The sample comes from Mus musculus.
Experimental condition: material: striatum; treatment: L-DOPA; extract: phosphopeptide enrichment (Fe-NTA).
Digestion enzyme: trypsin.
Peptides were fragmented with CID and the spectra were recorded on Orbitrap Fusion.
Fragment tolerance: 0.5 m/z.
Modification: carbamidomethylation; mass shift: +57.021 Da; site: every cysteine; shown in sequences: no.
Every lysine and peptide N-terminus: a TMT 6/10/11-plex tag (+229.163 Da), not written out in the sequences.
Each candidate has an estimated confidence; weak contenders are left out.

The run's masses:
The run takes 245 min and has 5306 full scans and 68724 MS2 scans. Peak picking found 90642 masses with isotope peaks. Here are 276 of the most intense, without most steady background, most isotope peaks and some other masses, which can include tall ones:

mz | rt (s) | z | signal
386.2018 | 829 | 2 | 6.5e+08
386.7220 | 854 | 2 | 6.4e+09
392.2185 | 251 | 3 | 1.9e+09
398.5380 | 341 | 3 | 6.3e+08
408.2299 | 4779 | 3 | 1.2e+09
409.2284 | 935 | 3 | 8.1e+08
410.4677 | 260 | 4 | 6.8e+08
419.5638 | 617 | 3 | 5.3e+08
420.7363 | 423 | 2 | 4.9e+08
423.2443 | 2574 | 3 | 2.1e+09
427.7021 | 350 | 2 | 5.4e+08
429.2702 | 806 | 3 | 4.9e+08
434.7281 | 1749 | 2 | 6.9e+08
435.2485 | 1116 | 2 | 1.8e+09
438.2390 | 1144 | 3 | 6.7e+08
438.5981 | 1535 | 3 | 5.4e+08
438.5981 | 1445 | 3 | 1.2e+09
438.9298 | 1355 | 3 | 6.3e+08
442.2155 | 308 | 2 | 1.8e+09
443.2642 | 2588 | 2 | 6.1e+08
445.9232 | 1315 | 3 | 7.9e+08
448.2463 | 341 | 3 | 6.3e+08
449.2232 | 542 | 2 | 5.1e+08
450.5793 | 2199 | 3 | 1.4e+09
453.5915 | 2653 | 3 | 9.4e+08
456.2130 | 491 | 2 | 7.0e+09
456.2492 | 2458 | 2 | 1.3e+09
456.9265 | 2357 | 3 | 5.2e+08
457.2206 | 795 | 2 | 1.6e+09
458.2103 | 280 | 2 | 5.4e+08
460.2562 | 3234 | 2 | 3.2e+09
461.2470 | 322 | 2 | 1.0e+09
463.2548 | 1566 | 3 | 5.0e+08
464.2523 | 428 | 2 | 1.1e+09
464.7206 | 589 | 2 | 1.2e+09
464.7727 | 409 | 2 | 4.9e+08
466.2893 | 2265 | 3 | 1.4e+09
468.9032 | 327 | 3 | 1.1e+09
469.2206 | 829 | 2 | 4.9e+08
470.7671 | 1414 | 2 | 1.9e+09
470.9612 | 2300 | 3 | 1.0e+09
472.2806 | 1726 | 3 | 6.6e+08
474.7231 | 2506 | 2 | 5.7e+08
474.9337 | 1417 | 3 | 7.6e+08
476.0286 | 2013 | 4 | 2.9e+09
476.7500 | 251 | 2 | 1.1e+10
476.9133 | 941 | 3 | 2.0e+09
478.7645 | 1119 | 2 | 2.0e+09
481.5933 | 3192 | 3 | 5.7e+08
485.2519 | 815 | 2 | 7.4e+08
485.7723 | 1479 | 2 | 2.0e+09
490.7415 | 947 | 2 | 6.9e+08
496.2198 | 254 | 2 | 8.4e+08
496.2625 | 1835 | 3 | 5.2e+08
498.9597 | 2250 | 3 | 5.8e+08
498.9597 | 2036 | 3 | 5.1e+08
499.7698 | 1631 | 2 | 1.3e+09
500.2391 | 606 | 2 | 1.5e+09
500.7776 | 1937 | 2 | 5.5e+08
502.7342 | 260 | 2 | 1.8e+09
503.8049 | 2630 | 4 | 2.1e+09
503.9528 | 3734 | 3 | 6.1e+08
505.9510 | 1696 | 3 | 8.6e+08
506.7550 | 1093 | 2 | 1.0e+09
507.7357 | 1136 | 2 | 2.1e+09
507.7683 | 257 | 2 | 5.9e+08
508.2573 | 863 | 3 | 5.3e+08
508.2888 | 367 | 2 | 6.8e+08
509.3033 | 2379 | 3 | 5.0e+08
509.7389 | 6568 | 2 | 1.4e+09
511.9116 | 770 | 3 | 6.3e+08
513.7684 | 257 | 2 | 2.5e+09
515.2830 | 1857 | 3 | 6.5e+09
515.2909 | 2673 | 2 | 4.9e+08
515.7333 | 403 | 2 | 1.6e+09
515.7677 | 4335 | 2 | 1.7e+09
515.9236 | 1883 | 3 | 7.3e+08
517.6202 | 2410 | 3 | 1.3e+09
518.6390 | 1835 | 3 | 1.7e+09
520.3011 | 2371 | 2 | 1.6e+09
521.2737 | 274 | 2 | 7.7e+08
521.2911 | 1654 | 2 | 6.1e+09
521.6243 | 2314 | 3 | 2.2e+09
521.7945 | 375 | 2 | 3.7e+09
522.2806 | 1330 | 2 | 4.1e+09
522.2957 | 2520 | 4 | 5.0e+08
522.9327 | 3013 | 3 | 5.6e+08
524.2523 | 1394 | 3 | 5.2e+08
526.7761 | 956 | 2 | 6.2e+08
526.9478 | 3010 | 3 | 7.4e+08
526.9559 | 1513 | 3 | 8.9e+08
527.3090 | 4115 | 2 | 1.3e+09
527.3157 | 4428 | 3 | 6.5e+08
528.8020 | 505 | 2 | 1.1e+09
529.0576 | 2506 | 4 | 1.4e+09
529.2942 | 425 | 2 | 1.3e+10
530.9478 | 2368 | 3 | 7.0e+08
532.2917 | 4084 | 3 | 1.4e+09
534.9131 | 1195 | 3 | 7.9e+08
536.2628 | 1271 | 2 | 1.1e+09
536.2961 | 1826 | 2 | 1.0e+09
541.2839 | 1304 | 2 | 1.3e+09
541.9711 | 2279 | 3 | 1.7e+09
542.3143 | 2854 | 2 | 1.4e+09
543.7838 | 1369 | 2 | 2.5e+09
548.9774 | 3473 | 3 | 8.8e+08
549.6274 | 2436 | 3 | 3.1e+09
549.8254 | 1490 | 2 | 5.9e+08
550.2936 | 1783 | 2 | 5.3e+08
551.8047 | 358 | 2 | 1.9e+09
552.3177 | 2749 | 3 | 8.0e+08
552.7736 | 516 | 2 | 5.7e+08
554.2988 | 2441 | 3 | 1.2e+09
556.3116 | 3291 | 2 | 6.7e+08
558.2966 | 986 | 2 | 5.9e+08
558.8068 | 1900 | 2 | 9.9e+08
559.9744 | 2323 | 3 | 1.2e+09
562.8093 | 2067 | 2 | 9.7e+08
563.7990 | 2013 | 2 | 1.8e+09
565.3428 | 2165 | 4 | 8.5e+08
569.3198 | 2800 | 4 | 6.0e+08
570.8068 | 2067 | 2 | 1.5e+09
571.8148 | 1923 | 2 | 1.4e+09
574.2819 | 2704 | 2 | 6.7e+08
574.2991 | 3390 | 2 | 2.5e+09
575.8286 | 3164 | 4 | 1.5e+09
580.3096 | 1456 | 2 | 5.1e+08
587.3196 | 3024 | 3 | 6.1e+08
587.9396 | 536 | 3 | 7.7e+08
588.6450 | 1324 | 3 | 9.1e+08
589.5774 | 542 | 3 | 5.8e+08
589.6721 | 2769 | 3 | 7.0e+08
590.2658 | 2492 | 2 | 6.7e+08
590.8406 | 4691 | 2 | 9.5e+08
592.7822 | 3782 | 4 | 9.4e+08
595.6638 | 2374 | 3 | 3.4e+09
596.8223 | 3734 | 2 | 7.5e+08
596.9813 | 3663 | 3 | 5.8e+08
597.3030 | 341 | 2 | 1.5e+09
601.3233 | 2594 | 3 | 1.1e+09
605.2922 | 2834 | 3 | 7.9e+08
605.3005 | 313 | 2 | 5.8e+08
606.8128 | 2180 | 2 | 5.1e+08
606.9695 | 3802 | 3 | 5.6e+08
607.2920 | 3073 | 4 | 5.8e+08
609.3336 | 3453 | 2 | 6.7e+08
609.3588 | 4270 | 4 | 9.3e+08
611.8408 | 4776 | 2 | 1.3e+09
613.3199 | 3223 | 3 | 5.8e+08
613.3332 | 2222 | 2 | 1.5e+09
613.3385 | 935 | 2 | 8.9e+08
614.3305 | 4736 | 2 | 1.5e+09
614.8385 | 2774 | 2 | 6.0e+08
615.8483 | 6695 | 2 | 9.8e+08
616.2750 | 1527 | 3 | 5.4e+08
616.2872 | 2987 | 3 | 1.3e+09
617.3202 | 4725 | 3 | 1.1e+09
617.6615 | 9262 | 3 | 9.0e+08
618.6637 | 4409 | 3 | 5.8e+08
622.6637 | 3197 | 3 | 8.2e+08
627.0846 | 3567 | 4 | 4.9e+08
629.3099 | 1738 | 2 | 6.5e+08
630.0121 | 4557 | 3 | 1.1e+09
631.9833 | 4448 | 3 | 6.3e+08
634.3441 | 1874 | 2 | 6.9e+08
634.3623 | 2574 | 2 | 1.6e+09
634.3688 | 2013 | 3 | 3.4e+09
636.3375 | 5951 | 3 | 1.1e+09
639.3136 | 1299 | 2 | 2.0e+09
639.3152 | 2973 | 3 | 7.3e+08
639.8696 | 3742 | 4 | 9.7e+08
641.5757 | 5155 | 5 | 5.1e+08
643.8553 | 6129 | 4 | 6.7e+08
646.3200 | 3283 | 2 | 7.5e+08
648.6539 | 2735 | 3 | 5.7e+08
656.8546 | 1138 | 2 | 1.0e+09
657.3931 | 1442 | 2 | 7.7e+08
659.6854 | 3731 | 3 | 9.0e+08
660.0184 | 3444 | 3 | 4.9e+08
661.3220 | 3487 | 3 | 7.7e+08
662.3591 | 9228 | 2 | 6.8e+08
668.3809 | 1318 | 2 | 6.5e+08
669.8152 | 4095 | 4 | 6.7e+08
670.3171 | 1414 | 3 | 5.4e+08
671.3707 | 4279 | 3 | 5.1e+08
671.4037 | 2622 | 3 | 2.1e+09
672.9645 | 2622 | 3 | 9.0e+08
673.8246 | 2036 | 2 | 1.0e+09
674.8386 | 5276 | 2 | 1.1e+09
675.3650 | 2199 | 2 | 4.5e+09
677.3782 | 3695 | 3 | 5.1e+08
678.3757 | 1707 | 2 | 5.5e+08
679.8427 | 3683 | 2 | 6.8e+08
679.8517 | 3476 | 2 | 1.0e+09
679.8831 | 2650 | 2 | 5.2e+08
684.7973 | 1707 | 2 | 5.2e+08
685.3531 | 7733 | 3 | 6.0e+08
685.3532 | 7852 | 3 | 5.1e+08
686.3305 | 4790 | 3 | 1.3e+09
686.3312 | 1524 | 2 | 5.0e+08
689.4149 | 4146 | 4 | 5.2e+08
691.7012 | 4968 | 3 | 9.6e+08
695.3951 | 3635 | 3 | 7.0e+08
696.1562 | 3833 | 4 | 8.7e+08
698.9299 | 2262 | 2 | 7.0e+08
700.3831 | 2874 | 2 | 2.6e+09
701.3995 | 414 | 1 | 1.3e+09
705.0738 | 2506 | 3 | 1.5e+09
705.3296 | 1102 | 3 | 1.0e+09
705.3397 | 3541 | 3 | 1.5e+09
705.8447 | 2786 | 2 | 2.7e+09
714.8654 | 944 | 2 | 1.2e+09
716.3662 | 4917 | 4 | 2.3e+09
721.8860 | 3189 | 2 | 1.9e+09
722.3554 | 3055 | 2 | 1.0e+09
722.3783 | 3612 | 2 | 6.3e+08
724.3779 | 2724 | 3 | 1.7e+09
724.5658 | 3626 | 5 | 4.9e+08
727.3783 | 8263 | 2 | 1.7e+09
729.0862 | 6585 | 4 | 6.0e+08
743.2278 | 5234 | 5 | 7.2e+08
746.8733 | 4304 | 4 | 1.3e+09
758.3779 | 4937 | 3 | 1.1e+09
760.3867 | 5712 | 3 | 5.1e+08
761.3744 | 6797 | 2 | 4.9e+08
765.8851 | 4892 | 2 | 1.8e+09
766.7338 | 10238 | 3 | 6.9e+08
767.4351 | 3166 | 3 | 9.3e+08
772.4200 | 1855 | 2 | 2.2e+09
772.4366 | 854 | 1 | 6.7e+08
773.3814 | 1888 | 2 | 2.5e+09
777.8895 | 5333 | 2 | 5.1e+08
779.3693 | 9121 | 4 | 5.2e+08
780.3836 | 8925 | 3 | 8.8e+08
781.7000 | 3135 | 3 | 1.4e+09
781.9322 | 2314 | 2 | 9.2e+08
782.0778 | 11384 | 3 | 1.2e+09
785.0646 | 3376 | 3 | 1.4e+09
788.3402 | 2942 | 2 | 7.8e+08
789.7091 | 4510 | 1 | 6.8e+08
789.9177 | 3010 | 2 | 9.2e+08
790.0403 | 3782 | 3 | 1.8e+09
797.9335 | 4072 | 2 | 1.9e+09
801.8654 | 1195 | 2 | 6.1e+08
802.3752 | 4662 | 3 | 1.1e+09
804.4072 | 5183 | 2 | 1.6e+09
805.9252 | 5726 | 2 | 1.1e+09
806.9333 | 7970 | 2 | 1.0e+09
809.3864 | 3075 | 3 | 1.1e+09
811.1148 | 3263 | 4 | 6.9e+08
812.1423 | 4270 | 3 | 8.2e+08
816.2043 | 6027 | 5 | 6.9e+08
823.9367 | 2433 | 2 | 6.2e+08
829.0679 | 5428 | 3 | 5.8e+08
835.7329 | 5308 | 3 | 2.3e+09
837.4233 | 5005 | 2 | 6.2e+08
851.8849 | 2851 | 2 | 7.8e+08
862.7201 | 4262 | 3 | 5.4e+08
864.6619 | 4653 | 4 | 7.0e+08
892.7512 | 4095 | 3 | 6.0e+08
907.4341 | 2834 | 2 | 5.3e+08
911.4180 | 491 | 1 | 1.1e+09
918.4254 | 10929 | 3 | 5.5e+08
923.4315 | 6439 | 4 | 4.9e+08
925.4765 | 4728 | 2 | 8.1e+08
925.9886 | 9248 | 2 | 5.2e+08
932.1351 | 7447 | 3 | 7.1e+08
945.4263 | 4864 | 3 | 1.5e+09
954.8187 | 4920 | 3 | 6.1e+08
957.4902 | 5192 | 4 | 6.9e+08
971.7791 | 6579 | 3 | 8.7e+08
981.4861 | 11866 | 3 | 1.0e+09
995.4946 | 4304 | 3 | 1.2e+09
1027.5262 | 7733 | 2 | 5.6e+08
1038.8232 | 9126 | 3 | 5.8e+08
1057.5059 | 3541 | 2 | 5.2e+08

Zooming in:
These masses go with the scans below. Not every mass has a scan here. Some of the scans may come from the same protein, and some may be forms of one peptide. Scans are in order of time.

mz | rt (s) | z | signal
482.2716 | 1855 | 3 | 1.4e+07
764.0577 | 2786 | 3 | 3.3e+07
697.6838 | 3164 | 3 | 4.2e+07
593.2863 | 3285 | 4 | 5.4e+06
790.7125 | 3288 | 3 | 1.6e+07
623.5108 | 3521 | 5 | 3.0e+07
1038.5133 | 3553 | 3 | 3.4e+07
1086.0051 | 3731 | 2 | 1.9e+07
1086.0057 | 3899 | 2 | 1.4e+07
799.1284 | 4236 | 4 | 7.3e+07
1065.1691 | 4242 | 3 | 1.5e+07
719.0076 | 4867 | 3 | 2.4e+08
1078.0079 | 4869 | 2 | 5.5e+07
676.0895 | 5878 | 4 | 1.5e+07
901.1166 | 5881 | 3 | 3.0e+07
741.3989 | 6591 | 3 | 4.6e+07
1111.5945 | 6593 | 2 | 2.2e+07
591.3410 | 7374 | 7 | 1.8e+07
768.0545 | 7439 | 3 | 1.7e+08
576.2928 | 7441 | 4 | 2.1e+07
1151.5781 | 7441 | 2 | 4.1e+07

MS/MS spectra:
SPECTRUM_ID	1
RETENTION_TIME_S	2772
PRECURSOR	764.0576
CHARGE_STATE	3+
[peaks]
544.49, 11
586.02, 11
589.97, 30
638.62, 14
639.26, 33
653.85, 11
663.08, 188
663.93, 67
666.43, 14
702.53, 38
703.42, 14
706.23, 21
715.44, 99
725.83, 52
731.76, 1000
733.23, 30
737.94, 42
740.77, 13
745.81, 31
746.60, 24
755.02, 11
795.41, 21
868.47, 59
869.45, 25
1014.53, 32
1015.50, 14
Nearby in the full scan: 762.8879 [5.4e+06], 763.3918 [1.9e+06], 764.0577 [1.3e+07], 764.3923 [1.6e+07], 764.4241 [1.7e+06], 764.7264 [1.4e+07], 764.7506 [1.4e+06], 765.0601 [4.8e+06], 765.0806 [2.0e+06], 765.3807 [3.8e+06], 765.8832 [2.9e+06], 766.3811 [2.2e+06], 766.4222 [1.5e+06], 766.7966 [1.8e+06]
Peak labels:
- y8, 1014.53
- y11++, 663.08
- b7-H3PO4, 868.47
- b10-H3PO4++, 589.97
- parent-H3PO4+++, 731.76
- b7-H3PO4 isotope, 869.45
- y8 isotope, 1015.50
Candidate sequences:
- ENS[Phospho]AAPSPGRPQSASPAK | 50%
- ENSAAPS[Phospho]PGRPQSASPAK | 35%

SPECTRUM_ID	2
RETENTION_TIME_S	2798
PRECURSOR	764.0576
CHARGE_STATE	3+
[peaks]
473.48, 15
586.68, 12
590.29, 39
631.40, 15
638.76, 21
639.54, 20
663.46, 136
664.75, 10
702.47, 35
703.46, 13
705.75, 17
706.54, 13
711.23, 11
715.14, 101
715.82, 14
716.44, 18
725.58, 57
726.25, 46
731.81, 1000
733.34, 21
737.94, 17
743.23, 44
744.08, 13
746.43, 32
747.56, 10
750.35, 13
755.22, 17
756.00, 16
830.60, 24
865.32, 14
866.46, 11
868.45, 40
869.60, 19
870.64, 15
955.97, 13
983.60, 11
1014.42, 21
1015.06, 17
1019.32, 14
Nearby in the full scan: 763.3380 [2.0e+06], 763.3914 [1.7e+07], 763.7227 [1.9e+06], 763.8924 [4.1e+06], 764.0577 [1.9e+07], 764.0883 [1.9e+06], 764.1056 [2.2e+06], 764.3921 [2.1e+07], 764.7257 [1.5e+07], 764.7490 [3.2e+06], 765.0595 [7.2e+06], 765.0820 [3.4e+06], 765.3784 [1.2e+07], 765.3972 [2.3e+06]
Peak labels:
- y8, 1014.42
- b14++, 830.60
- b7-H3PO4, 868.45
- b10-H3PO4++, 590.29
- parent-H3PO4+++, 731.81
- b7-H3PO4 isotope, 869.60
Candidate sequences:
- ENS[Phospho]AAPSPGRPQSASPAK | 35%
- ENSAAPSPGRPQSAS[Phospho]PAK | 25%
- ENSAAPS[Phospho]PGRPQSASPAK | 25%

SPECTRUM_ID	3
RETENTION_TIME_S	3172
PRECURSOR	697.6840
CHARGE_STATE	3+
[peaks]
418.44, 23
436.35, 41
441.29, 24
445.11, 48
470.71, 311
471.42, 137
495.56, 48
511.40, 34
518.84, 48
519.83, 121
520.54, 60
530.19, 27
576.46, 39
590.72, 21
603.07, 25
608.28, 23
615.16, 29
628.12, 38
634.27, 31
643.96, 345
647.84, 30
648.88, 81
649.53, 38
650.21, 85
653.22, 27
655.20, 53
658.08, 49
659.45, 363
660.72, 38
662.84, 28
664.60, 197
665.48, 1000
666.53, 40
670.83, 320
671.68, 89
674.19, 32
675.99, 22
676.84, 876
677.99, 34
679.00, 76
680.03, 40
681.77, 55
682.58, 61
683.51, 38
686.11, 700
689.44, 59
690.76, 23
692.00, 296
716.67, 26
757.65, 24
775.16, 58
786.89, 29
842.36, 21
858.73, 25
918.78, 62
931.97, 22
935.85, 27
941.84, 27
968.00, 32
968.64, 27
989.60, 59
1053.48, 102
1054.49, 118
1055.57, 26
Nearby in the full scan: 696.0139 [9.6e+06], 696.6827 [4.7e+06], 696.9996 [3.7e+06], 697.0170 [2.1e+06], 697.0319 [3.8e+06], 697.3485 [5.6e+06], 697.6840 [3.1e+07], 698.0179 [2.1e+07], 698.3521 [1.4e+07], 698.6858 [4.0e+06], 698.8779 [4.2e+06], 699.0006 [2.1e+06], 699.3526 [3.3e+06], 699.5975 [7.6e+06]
Peak labels:
- y5, 842.36
- y8, 1053.48
- b7-H3PO4++, 470.71
- b10-H3PO4++, 576.46
- b12-H3PO4++, 670.83
- parent-H3PO4+++, 665.48
- parent-H2O+++, 692.00
Candidate sequences:
- TSTPVRS[Phospho]PGGSTMM[Oxidation]K | 90%
- TST[Phospho]PVRSPGGSTMM[Oxidation]K | 5%

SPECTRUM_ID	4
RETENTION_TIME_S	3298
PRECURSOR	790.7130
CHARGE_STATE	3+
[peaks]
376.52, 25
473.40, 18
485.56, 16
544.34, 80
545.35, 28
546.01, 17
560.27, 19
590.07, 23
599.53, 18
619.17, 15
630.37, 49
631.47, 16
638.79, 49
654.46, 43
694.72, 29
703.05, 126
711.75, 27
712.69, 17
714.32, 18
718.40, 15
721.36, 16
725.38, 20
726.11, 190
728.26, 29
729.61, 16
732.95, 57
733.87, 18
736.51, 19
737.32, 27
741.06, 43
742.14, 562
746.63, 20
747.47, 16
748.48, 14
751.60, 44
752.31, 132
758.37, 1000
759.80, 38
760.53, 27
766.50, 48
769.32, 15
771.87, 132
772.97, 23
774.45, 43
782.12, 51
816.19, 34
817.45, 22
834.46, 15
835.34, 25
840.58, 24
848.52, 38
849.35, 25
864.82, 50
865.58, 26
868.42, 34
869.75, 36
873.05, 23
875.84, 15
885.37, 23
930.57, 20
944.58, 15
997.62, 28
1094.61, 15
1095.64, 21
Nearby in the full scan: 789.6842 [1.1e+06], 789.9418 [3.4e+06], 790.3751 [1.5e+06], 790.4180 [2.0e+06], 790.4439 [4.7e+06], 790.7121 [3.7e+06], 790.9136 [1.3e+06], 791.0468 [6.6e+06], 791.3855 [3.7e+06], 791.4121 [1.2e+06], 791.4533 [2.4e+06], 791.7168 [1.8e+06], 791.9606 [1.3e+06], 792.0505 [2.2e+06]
Peak labels:
- y3, 544.34
- y11++, 703.05
- y12-H3PO4++, 737.32
- b7-H3PO4, 868.42
- b10-H3PO4++, 590.07
- b12-H2O++, 742.14
- b15-H3PO4++, 864.82
- parent-H3PO4+++, 758.37
- y3 isotope, 545.35
Candidate sequences:
- ENSAAPS[Phospho]PGRPQSAS[Phospho]PAK | 90%
- ENSAAPS[Phospho]PGRPQS[Phospho]ASPAK | 5%

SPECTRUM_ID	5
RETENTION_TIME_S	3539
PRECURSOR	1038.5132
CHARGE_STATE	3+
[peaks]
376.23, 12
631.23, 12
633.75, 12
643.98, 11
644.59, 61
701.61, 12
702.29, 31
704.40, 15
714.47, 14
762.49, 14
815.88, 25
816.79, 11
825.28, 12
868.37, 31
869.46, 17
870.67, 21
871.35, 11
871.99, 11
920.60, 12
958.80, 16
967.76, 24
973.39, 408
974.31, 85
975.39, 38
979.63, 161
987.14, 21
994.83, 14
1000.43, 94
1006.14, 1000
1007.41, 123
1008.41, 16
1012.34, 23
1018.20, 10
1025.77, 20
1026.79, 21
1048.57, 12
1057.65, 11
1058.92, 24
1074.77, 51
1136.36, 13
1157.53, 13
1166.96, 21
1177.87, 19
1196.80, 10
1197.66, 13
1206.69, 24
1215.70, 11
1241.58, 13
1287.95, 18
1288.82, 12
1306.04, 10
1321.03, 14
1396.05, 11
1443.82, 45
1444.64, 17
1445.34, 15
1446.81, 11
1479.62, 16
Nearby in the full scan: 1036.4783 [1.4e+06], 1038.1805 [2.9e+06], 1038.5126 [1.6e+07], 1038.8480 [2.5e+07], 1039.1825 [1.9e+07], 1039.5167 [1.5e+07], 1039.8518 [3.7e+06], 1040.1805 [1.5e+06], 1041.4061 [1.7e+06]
Peak labels:
- y7++, 644.59
- y15++, 1074.77
- y17++, 1206.69
- y12-H3PO4++, 870.67
- b7-H3PO4, 868.37
- parent-H3PO4+++, 1006.14
- b7-H3PO4 isotope, 869.46
Candidate sequences:
- ENSAAPS[Phospho]PGRPQSAS[Phospho]PAKEEQK | 75%
- ENSAAPSPGRPQS[Phospho]AS[Phospho]PAKEEQK | 20%
- ENSAAPS[Phospho]PGRPQS[Phospho]ASPAKEEQK | 5%

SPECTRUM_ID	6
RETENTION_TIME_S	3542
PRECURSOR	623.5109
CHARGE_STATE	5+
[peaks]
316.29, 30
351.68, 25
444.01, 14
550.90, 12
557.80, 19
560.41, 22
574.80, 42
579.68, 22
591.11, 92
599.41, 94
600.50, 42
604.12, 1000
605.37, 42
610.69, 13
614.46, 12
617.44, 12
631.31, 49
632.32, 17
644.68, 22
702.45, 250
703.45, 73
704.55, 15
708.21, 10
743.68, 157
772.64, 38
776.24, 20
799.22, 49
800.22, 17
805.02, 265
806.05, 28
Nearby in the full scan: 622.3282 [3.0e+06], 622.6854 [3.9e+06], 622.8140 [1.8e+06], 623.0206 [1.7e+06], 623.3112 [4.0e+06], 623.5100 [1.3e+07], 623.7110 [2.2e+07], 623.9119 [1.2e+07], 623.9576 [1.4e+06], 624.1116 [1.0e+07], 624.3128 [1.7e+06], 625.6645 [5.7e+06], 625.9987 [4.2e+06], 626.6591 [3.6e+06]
Peak labels:
- y7++, 644.68
- y17+++, 805.02
- b4, 631.31
- b5 or b12-H3PO4++, 702.45
- parent-H3PO4^5, 604.12
- b4 isotope, 632.32
Candidate sequences:
- ENSAAPS[Phospho]PGRPQSAS[Phospho]PAKEEQK | 40%
- ENSAAPS[Phospho]PGRPQS[Phospho]ASPAKEEQK | 10%
- ENSAAPSPGRPQS[Phospho]AS[Phospho]PAKEEQK | 5%

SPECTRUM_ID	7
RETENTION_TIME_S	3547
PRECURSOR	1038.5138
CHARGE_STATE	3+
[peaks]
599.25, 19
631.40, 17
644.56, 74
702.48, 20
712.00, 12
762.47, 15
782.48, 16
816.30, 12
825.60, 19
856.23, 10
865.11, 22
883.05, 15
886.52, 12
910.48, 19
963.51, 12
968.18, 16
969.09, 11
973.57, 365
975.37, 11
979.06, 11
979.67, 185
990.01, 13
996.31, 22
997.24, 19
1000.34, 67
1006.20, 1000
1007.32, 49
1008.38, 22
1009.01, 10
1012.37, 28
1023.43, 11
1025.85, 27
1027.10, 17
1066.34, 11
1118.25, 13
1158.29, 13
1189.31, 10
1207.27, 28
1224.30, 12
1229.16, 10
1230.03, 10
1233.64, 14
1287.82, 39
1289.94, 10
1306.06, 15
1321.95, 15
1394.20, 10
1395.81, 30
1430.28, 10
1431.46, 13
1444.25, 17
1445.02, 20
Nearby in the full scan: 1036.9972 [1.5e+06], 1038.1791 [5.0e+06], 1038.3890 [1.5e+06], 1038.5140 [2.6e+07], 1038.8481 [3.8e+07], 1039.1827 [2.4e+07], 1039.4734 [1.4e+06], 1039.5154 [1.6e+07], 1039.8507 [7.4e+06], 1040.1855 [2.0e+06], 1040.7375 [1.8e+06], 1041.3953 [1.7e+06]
Peak labels:
- y7, 1287.82
- y7++, 644.56
- b5, 702.48
- b15-H3PO4++, 865.11
- parent-H3PO4+++, 1006.20
Candidate sequences:
- ENSAAPSPGRPQS[Phospho]AS[Phospho]PAKEEQK | 40%
- ENSAAPS[Phospho]PGRPQSAS[Phospho]PAKEEQK | 35%
- ENSAAPS[Phospho]PGRPQS[Phospho]ASPAKEEQK | 5%

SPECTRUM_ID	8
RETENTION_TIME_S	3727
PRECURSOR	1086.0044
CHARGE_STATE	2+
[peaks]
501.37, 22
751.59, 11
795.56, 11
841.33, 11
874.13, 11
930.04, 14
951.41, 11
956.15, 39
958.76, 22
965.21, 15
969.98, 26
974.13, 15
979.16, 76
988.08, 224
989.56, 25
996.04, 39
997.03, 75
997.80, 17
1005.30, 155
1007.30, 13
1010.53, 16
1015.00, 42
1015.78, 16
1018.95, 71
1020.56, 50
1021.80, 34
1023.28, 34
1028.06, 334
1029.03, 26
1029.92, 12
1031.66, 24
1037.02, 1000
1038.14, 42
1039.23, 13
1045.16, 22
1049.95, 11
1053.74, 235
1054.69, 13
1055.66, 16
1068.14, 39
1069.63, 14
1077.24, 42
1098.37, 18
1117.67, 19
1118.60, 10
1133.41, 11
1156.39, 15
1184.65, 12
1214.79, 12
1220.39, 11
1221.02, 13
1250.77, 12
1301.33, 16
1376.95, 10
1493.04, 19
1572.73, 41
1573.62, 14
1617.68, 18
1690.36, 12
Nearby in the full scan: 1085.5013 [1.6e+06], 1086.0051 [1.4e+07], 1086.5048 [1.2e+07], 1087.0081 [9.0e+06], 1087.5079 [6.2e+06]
Peak labels:
- y8, 1053.74
- y12, 1572.73
- b3-H3PO4, 501.37
- b7-H3PO4, 1020.56
- parent-H3PO4++, 1037.02
- parent-H2O++, 1077.24
- y8 isotope, 1054.69
- y12 isotope, 1573.62
Candidate sequences:
- TST[Phospho]PVRS[Phospho]PGGSTM[Oxidation]MK | 45%
- TS[Phospho]TPVRS[Phospho]PGGSTM[Oxidation]MK | 15%
- T[Phospho]STPVRS[Phospho]PGGSTM[Oxidation]MK | 10%
- TS[Phospho]TPVRS[Phospho]PGGSTMM[Oxidation]K | 10%

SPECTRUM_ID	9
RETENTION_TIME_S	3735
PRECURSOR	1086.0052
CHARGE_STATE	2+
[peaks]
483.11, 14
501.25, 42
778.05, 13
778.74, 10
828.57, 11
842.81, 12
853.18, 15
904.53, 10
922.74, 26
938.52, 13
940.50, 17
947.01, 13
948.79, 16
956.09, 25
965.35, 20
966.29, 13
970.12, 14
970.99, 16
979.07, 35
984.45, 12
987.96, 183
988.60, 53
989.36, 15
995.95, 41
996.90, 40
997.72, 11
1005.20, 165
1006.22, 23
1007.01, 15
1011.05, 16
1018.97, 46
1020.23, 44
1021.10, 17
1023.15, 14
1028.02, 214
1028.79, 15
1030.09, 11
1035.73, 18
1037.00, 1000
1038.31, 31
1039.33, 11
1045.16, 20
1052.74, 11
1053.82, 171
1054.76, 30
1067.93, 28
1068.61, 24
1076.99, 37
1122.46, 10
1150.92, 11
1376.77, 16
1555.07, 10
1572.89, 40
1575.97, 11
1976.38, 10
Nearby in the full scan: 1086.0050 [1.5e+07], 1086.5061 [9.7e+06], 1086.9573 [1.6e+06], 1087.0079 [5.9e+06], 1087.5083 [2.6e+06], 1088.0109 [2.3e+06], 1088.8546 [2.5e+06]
Peak labels:
- y12, 1572.89
- b7, 1038.31
- y7-H3PO4, 938.52
- y9-H3PO4, 1122.46
- b3-H3PO4, 501.25
- b7-H3PO4, 940.50
- parent-H3PO4++, 1037.00
- parent-H2O++, 1076.99
- b7 isotope, 1039.33
Candidate sequences:
- TST[Phospho]PVRSPGGS[Phospho]TM[Oxidation]MK | 20%
- TST[Phospho]PVRS[Phospho]PGGSTM[Oxidation]MK | 20%
- TST[Phospho]PVRSPGGST[Phospho]M[Oxidation]MK | 15%
- TST[Phospho]PVRS[Phospho]PGGSTMM[Oxidation]K | 15%

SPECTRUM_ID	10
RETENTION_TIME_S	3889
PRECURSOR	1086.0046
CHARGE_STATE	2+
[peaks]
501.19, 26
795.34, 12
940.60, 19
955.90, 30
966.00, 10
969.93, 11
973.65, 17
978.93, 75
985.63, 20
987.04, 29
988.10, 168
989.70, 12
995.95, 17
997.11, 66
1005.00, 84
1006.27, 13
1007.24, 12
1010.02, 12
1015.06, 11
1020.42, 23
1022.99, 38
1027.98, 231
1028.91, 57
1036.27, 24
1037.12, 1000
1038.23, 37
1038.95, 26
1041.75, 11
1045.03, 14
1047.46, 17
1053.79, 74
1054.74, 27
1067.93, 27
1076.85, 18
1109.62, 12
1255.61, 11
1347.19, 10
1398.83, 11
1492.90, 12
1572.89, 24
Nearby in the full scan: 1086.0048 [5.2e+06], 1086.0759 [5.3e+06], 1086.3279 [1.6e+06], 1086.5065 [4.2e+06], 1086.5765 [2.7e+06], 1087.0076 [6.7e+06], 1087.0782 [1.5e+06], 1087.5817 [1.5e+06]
Peak labels:
- y12, 1572.89
- b3-H3PO4, 501.19
- b7-H3PO4, 1020.42
- parent-H3PO4++, 1037.12
Candidate sequences:
- TST[Phospho]PVRS[Phospho]PGGSTMM[Oxidation]K | 15%
- TST[Phospho]PVRSPGGS[Phospho]TM[Oxidation]MK | 10%
- TST[Phospho]PVRSPGGS[Phospho]TMM[Oxidation]K | 5%
- TS[Phospho]TPVRS[Phospho]PGGSTMM[Oxidation]K | 5%

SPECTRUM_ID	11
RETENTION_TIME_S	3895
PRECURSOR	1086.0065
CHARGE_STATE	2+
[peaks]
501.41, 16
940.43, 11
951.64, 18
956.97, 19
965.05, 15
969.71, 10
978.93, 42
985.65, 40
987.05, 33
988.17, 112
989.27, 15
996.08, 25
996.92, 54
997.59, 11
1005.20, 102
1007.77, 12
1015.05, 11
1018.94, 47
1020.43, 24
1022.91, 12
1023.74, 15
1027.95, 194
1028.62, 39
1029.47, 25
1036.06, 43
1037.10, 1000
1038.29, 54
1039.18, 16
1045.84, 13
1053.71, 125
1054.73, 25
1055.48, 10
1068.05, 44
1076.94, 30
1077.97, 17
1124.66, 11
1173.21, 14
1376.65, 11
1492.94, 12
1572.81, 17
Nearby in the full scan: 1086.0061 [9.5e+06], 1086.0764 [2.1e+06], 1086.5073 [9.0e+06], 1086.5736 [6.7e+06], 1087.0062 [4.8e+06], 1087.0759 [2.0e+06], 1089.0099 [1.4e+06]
Peak labels:
- y8, 1053.71
- b3-H3PO4, 501.41
- b7-H3PO4, 1020.43
- parent-H3PO4++, 1037.10
- y8 isotope, 1054.73
Candidate sequences:
- TST[Phospho]PVRS[Phospho]PGGSTMM[Oxidation]K | 35%
- TS[Phospho]TPVRS[Phospho]PGGSTMM[Oxidation]K | 15%
- T[Phospho]STPVRS[Phospho]PGGSTM[Oxidation]MK | 15%
- T[Phospho]STPVRS[Phospho]PGGSTMM[Oxidation]K | 10%

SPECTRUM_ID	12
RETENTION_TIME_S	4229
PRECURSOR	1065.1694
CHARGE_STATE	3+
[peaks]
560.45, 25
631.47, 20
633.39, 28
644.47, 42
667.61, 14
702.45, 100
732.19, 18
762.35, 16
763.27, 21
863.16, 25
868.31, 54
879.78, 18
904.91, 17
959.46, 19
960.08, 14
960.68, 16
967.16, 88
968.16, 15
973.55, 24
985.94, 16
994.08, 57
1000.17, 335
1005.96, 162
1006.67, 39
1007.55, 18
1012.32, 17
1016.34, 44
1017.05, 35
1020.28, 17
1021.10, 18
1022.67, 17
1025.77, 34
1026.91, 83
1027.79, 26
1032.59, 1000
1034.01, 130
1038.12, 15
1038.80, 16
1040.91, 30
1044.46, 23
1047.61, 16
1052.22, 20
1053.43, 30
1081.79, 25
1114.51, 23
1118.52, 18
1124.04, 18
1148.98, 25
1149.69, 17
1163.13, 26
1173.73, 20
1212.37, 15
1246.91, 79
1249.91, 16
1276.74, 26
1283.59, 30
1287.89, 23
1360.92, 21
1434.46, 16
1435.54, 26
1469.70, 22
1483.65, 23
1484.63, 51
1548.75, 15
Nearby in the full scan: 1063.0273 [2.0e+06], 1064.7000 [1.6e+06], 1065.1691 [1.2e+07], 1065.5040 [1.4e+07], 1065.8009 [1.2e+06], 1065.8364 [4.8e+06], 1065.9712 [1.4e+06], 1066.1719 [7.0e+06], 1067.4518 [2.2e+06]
Peak labels:
- y3, 633.39
- y7, 1287.89
- y7++, 644.47
- y15++, 1114.51
- y17++, 1246.91
- b4, 631.47
- b5, 702.45
- b10, 1276.74
- y14-H3PO4++, 1017.05
- b21-H3PO4++, 1360.92
- parent-H3PO4+++, 1032.59
Candidate sequences:
- ENSAAPS[Phospho]PGRPQS[Phospho]AS[Phospho]PAKEEQK | 98%

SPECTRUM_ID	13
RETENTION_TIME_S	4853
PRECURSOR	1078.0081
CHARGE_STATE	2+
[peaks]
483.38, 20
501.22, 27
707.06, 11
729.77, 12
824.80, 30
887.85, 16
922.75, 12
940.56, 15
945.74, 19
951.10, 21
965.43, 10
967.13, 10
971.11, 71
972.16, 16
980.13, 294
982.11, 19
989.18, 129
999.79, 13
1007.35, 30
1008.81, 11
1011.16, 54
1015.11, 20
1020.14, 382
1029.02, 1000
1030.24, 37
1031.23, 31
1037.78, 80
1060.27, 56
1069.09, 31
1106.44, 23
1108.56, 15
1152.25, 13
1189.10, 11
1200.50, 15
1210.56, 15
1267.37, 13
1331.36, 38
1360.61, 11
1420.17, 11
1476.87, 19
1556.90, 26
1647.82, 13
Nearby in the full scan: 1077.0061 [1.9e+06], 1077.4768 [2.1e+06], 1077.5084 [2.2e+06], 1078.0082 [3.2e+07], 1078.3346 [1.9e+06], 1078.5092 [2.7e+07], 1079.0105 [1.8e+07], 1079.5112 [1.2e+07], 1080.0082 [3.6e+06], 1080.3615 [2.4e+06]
Peak labels:
- y8, 1037.78
- y12, 1556.90
- y9-H3PO4, 1106.44
- b3-H3PO4, 501.22
- parent-H3PO4++, 1029.02
- parent-H2O++, 1069.09
Candidate sequences:
- TST[Phospho]PVRS[Phospho]PGGSTMMK | 50%
- T[Phospho]STPVRS[Phospho]PGGSTMMK | 15%
- TS[Phospho]TPVRS[Phospho]PGGSTMMK | 15%
- TST[Phospho]PVRSPGGS[Phospho]TMMK | 5%

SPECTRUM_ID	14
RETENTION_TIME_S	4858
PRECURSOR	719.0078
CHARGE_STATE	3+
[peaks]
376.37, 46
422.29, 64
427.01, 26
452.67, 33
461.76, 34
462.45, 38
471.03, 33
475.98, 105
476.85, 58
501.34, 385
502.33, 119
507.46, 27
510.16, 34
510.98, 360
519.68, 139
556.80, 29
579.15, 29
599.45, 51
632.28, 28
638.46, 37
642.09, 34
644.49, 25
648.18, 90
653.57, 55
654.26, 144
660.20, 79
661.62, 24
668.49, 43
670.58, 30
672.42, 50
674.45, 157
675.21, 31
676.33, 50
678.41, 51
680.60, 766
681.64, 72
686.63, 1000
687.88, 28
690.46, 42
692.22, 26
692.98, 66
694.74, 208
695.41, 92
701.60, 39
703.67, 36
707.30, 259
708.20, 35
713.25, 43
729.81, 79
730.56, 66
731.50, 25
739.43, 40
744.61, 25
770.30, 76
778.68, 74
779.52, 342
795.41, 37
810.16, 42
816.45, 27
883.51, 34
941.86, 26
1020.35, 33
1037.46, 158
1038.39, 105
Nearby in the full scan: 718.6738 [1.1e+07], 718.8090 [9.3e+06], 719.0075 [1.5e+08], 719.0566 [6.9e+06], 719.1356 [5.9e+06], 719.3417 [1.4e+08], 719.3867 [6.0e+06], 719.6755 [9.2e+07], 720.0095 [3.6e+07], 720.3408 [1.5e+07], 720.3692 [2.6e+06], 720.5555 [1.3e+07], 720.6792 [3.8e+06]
Peak labels:
- y1, 376.37
- y2, 507.46
- y3, 638.46
- y4, 739.43
- y6, 883.51
- y8, 1037.46
- y10++, 680.60
- b5, 795.41
- b3-H3PO4, 501.34
- b7-H3PO4++, 510.98
- y8++ or y12+++, 519.68
- parent-H3PO4+++, 686.63
- b3-H3PO4 isotope, 502.33
- y8 isotope, 1038.39
Candidate sequences:
- TST[Phospho]PVRS[Phospho]PGGSTMMK | 35%
- TST[Phospho]PVRSPGGS[Phospho]TMMK | 20%
- TS[Phospho]TPVRS[Phospho]PGGSTMMK | 15%
- T[Phospho]STPVRS[Phospho]PGGSTMMK | 10%

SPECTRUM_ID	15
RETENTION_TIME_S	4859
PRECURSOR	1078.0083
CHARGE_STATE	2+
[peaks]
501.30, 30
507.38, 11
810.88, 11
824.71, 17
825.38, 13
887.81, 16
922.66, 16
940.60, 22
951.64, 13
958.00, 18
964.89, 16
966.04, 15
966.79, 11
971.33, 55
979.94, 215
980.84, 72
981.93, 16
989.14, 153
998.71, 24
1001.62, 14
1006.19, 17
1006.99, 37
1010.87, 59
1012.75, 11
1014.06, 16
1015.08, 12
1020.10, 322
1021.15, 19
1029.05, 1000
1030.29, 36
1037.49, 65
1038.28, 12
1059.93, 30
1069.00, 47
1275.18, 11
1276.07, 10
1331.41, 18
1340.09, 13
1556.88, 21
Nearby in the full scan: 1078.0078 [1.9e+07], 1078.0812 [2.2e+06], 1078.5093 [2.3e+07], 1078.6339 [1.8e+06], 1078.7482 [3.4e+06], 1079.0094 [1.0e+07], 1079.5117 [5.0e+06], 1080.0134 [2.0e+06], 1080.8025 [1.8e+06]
Peak labels:
- y7, 940.60
- y8, 1037.49
- y12, 1556.88
- b3-H3PO4, 501.30
- parent-H3PO4++, 1029.05
- parent-H2O++, 1069.00
Candidate sequences:
- TST[Phospho]PVRS[Phospho]PGGSTMMK | 40%
- TS[Phospho]TPVRS[Phospho]PGGSTMMK | 15%
- T[Phospho]STPVRS[Phospho]PGGSTMMK | 15%
- TST[Phospho]PVRSPGGS[Phospho]TMMK | 5%

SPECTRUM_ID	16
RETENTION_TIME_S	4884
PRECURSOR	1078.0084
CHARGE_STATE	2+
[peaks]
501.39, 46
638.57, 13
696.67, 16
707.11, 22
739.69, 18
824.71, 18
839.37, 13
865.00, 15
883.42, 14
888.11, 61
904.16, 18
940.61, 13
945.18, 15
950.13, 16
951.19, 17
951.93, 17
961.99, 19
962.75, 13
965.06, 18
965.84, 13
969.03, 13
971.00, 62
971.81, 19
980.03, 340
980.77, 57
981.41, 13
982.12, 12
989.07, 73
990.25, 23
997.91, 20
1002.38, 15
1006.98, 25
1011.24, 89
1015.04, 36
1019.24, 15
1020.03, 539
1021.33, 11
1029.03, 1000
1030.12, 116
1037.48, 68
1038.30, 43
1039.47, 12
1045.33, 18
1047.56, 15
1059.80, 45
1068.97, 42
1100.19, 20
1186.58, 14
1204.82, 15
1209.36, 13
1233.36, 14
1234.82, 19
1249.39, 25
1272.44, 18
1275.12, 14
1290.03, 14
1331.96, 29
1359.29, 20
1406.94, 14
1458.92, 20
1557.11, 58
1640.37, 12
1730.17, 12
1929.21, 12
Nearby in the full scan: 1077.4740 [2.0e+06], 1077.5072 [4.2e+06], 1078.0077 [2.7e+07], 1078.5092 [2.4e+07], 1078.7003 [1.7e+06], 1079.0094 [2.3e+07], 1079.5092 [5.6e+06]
Peak labels:
- y8, 1037.48
- y12-H3PO4, 1458.92
- b3-H3PO4, 501.39
- parent-H3PO4++, 1029.03
- parent-H2O++, 1068.97
- y8 isotope, 1038.30
Candidate sequences:
- TST[Phospho]PVRS[Phospho]PGGSTMMK | 60%
- TS[Phospho]TPVRS[Phospho]PGGSTMMK | 15%
- T[Phospho]STPVRS[Phospho]PGGSTMMK | 15%

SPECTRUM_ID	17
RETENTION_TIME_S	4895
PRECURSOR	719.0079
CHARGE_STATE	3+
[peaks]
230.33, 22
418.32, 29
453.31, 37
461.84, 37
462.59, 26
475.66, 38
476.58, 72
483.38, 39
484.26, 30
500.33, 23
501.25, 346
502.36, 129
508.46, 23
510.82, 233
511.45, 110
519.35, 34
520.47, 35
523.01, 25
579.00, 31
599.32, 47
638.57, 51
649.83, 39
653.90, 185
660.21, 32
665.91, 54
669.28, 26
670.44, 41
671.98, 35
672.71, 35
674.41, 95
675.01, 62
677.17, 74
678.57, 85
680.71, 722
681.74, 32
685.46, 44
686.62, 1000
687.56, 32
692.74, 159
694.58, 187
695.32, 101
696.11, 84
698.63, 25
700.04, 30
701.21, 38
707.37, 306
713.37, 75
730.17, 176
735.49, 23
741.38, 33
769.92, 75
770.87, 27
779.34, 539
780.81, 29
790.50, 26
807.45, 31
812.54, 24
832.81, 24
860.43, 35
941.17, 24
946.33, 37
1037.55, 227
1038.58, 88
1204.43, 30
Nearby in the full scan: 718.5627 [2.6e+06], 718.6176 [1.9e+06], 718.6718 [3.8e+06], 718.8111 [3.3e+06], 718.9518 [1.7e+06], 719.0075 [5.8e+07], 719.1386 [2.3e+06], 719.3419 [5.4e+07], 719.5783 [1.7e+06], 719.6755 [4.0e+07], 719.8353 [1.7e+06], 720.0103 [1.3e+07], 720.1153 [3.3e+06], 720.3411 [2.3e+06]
Peak labels:
- y8, 1037.55
- y8++, 519.35
- y9, 1204.43
- y10++, 680.71
- y12++, 779.34
- b2, 418.32
- b3, 599.32
- b3-H3PO4, 501.25
- b7-H3PO4++ or y8-NH3++, 510.82
- y12-H3PO4++ or y11++, 730.17
- parent-H3PO4+++, 686.62
- b3-H3PO4 isotope, 502.36
- y8 isotope, 1038.58
Candidate sequences:
- TST[Phospho]PVRS[Phospho]PGGSTMMK | 45%
- TST[Phospho]PVRSPGGST[Phospho]MMK | 10%
- TST[Phospho]PVRSPGGS[Phospho]TMMK | 10%
- TS[Phospho]TPVRS[Phospho]PGGSTMMK | 5%

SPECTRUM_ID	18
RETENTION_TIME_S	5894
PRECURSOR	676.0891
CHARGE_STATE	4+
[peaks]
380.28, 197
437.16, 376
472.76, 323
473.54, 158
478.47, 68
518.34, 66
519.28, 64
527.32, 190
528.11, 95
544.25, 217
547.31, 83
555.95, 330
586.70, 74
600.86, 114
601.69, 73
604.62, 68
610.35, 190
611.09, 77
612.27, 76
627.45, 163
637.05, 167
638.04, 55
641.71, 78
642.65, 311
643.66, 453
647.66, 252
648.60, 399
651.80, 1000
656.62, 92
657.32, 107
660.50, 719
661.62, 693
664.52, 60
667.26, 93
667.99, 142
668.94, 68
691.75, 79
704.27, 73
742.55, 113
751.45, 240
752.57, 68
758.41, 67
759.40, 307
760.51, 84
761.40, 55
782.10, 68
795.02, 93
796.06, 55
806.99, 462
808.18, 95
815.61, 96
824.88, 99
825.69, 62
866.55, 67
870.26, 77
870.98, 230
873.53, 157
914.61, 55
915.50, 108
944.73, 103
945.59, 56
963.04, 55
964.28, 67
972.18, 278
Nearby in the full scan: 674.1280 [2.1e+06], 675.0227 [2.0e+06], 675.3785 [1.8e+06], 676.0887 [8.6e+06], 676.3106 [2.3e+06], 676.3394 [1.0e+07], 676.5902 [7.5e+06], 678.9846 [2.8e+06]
Peak labels:
- y6++, 527.32
- y7++, 555.95
- y10++, 751.45
- y11++, 815.61
- y11+++, 544.25
- y14++, 972.18
- y14+++, 648.60
- b3, 547.31
- b4, 660.50
- b5, 759.40
- b6, 873.53
- b7, 944.73
- b9++, 600.86
- b13++, 824.88
- y6-H3PO4++, 478.47
- parent-H3PO4++++, 651.80
- b5 isotope, 760.51
- b7 isotope, 945.59
Candidate sequences:
- SETLVNAQQT[Phospho]PLGT[Phospho]PKENR | 99%

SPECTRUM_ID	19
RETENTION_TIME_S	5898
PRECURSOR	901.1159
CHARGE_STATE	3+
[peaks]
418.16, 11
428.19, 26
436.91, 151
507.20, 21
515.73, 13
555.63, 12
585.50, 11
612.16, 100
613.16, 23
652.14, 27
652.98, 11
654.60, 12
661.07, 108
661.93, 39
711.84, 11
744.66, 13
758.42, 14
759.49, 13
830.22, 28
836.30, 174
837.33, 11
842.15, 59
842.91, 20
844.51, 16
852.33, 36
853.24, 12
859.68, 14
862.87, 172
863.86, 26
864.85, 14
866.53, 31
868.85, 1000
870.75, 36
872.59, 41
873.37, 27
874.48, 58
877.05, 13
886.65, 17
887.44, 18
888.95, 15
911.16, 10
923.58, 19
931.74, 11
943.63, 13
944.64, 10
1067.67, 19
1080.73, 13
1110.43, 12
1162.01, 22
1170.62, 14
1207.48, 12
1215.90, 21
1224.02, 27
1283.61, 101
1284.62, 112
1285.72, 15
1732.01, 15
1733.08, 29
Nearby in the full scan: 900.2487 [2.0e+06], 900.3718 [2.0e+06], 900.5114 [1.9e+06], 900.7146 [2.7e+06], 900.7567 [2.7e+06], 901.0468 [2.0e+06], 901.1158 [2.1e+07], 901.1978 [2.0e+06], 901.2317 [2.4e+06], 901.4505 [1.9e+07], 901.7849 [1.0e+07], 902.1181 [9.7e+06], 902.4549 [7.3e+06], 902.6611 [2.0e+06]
Peak labels:
- y5, 872.59
- y5++, 436.91
- y9++, 661.07
- y7-H3PO4++, 507.20
- y9-H3PO4++, 612.16
- y9-H2O++, 652.14
- b2-H2O, 428.19
- b10-H3PO4, 1283.61
- parent-H3PO4+++, 868.85
Candidate sequences:
- SETLVNAQQT[Phospho]PLGT[Phospho]PKENR | 95%

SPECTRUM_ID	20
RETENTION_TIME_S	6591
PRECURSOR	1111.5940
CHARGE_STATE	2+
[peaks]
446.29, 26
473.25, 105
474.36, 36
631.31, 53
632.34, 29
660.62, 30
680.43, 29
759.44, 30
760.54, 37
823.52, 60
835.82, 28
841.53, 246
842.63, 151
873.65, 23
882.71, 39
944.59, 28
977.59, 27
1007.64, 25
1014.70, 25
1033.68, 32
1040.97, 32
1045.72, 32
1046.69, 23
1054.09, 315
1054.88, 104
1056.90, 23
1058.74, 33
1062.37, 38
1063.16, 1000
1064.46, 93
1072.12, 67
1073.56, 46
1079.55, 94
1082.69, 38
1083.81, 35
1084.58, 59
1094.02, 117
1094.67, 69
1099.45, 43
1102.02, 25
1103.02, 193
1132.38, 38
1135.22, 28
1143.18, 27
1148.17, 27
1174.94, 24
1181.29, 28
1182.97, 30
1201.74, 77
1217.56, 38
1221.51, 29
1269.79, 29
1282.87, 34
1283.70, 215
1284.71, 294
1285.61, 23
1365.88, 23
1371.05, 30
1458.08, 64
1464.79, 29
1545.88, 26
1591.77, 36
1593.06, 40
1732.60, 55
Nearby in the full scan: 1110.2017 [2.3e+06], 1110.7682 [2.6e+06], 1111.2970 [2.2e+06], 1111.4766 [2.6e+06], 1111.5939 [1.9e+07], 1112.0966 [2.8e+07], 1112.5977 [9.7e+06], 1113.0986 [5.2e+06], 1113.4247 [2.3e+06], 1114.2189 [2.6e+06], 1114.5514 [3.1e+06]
Peak labels:
- y2, 473.25
- y4, 631.31
- y6, 841.53
- b2, 446.29
- b5, 759.44
- b12, 1591.77
- y6-H2O, 823.52
- y8-H2O, 1132.38
- y11-H3PO4, 1365.88
- y12-H3PO4, 1464.79
- b10-H3PO4, 1283.70
- y2 isotope, 474.36
- y6 isotope, 842.63
Candidate sequences:
- SETLVNAQQT[Phospho]PLGTPK | 99%

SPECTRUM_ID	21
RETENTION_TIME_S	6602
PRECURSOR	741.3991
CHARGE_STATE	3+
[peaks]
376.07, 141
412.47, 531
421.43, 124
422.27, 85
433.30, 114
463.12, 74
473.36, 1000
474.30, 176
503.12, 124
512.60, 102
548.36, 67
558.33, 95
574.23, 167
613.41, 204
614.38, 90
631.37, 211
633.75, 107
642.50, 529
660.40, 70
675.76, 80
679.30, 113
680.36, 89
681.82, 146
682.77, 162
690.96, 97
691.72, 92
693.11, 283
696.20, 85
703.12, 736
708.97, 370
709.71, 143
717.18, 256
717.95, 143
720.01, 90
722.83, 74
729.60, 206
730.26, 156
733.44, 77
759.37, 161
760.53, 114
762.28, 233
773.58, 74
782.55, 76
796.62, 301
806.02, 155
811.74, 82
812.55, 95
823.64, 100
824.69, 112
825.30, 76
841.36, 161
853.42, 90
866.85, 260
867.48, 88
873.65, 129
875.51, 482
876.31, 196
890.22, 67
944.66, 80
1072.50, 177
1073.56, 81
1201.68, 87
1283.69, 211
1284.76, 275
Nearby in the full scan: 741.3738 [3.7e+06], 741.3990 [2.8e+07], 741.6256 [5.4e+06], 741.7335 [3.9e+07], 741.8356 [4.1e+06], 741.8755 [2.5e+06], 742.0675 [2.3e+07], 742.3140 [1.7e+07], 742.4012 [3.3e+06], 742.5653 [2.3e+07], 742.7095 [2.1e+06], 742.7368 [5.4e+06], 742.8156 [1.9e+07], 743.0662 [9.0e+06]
Same neutral mass as scan 20, at another charge and at about the same time. Shared peaks include that scan's b5, y2, y4 and y6.
Peak labels:
- y1, 376.07
- y2, 473.36
- y3, 574.23
- y4, 631.37
- y6, 841.36
- y6++, 421.43
- y10++, 675.76
- b4, 660.40
- b5, 759.37
- b8, 1072.50
- b12++, 796.62
- b13++, 825.30
- b14++, 875.51
- y4-H2O, 613.41
- y7-H3PO4++, 463.12
- b10-H3PO4, 1283.69
- b10-H3PO4++, 642.50
- b11-H3PO4++, 690.96
- parent-H3PO4+++, 708.97
- y2 isotope, 474.30
- y4-H2O isotope, 614.38
- b8 isotope, 1073.56
Candidate sequences:
- SETLVNAQQT[Phospho]PLGTPK | 99%

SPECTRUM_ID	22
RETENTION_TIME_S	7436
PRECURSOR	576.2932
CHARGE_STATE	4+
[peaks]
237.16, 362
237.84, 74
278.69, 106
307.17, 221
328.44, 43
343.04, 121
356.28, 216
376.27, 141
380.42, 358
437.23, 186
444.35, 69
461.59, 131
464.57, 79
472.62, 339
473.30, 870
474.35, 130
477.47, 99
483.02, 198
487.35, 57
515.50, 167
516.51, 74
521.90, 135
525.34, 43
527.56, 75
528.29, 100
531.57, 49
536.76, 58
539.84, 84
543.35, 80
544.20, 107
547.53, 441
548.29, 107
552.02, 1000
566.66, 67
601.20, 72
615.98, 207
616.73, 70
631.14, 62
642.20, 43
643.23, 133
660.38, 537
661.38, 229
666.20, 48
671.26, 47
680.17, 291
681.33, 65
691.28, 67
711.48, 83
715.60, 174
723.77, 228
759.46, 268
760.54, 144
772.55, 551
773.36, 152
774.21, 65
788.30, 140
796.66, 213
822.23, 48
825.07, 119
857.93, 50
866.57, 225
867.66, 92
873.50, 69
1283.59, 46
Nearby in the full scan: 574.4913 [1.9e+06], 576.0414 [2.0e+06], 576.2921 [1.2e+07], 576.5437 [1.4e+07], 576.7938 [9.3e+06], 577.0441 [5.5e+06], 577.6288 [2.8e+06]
Relative to scan 21, the neutral mass is about 79.97 Da heavier. The peaks in common include scan 21's b4, b5, b12++, b13++, y1 and y2. Shifted by that mass, divided by the ion's charge: scan 21's y4 to 711.48, y10++ to 715.60.
Peak labels:
- y1, 376.27
- y2, 473.30
- y2++, 237.16
- y4, 711.48
- y4++, 356.28
- y8++, 615.98
- y9++, 680.17
- y10++, 715.60
- y11++, 772.55
- b4, 660.38
- b5, 759.46
- b5++, 380.42
- b6, 873.50
- b6++, 437.23
- b8++, 536.76
- b12++, 796.66
- b13++, 825.07
- y3-H3PO4++, 278.69
- y4-H3PO4++, 307.17
- b10-H3PO4, 1283.59
- b14-H3PO4++, 866.57
- b8-H2O++ or b8-NH3++, 528.29
- parent-H3PO4++++, 552.02
- y2 isotope, 474.35
- b4 isotope, 661.38
- b5 isotope, 760.54
Candidate sequences:
- SETLVNAQQT[Phospho]PLGT[Phospho]PK | 99%

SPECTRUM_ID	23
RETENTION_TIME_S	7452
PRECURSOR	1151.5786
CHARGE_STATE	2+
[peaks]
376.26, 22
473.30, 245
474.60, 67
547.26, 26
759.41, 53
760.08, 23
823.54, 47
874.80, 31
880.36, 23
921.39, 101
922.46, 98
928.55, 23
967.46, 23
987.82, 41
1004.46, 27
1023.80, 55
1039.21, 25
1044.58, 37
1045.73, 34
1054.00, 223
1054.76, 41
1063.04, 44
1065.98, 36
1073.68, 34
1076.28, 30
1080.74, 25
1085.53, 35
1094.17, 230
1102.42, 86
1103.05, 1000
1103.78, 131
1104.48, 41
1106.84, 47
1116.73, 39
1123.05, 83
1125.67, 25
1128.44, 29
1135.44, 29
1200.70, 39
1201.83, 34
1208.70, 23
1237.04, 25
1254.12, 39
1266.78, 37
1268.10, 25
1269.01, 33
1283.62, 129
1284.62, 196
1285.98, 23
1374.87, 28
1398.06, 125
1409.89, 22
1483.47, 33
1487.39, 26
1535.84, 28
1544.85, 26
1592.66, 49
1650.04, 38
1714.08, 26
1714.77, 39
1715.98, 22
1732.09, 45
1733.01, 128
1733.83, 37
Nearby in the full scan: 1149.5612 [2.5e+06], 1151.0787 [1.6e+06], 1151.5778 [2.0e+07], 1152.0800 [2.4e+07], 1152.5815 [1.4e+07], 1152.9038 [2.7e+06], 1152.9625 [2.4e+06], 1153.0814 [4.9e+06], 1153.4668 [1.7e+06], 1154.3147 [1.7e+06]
The same neutral mass as scan 22, in a different charge state and at about the same time. Shared peaks include scan 22's b5, y1 and y2.
Peak labels:
- y1, 376.26
- y2, 473.30
- y6, 921.39
- y7, 1102.42
- b3, 547.26
- b5, 759.41
- b9, 1200.70
- y6-H3PO4, 823.54
- y7-H3PO4, 1004.46
- y7-NH3, 1085.53
- y12-H3PO4, 1544.85
- b10-H3PO4, 1283.62
- a8, 1044.58
- parent-H3PO4++, 1103.05
- b9 isotope, 1201.83
Candidate sequences:
- SETLVNAQQT[Phospho]PLGT[Phospho]PK | 99%

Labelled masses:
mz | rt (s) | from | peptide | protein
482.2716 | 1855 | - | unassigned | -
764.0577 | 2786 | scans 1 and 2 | ENS[Phospho]AAPSPGRPQSASPAK (site uncertain) | Palm
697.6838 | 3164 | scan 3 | TSTPVRS[Phospho]PGGSTMM[Oxidation]K (site uncertain) | Palm
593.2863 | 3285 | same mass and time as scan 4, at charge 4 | ENSAAPS[Phospho]PGRPQSAS[Phospho]PAK (site uncertain) | Palm
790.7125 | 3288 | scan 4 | ENSAAPS[Phospho]PGRPQSAS[Phospho]PAK (site uncertain) | Palm
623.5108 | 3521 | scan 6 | ENSAAPS[Phospho]PGRPQSAS[Phospho]PAKEEQK (only a guess) | Palm, if the peptide is right
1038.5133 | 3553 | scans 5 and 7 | ENSAAPS[Phospho]PGRPQSAS[Phospho]PAKEEQK (site uncertain) | Palm
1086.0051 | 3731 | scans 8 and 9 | TST[Phospho]PVRS[Phospho]PGGSTM[Oxidation]MK (site uncertain) | Palm
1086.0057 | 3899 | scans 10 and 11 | TST[Phospho]PVRS[Phospho]PGGSTMM[Oxidation]K (only a guess) | Palm, if the peptide is right
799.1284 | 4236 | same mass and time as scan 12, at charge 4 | ENSAAPS[Phospho]PGRPQS[Phospho]AS[Phospho]PAKEEQK | Palm
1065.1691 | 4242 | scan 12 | ENSAAPS[Phospho]PGRPQS[Phospho]AS[Phospho]PAKEEQK | Palm
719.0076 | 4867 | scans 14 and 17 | TST[Phospho]PVRS[Phospho]PGGSTMMK (only a guess) | Palm, if the peptide is right
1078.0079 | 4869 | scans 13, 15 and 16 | TST[Phospho]PVRS[Phospho]PGGSTMMK (site uncertain) | Palm
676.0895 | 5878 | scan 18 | SETLVNAQQT[Phospho]PLGT[Phospho]PKENR | Palm
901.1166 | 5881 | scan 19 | SETLVNAQQT[Phospho]PLGT[Phospho]PKENR | Palm
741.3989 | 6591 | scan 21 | SETLVNAQQT[Phospho]PLGTPK | Palm
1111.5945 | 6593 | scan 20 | SETLVNAQQT[Phospho]PLGTPK | Palm
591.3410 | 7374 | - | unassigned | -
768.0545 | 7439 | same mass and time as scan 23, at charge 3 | SETLVNAQQT[Phospho]PLGT[Phospho]PK | Palm
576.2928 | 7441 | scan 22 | SETLVNAQQT[Phospho]PLGT[Phospho]PK | Palm
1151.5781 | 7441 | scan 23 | SETLVNAQQT[Phospho]PLGT[Phospho]PK | Palm

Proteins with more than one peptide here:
- Scans 1, 2, 3, 4, 5, 7, 8, 12, 13, 16, 18, 19, 20, 21, 22 and 23: 5 peptides of Paralemmin-1 (Palm, Q9Z0P4). These scans cover residues 110-165 of its 383 residues. Scans 6, 9, 10, 11, 14, 15 and 17 may belong here too.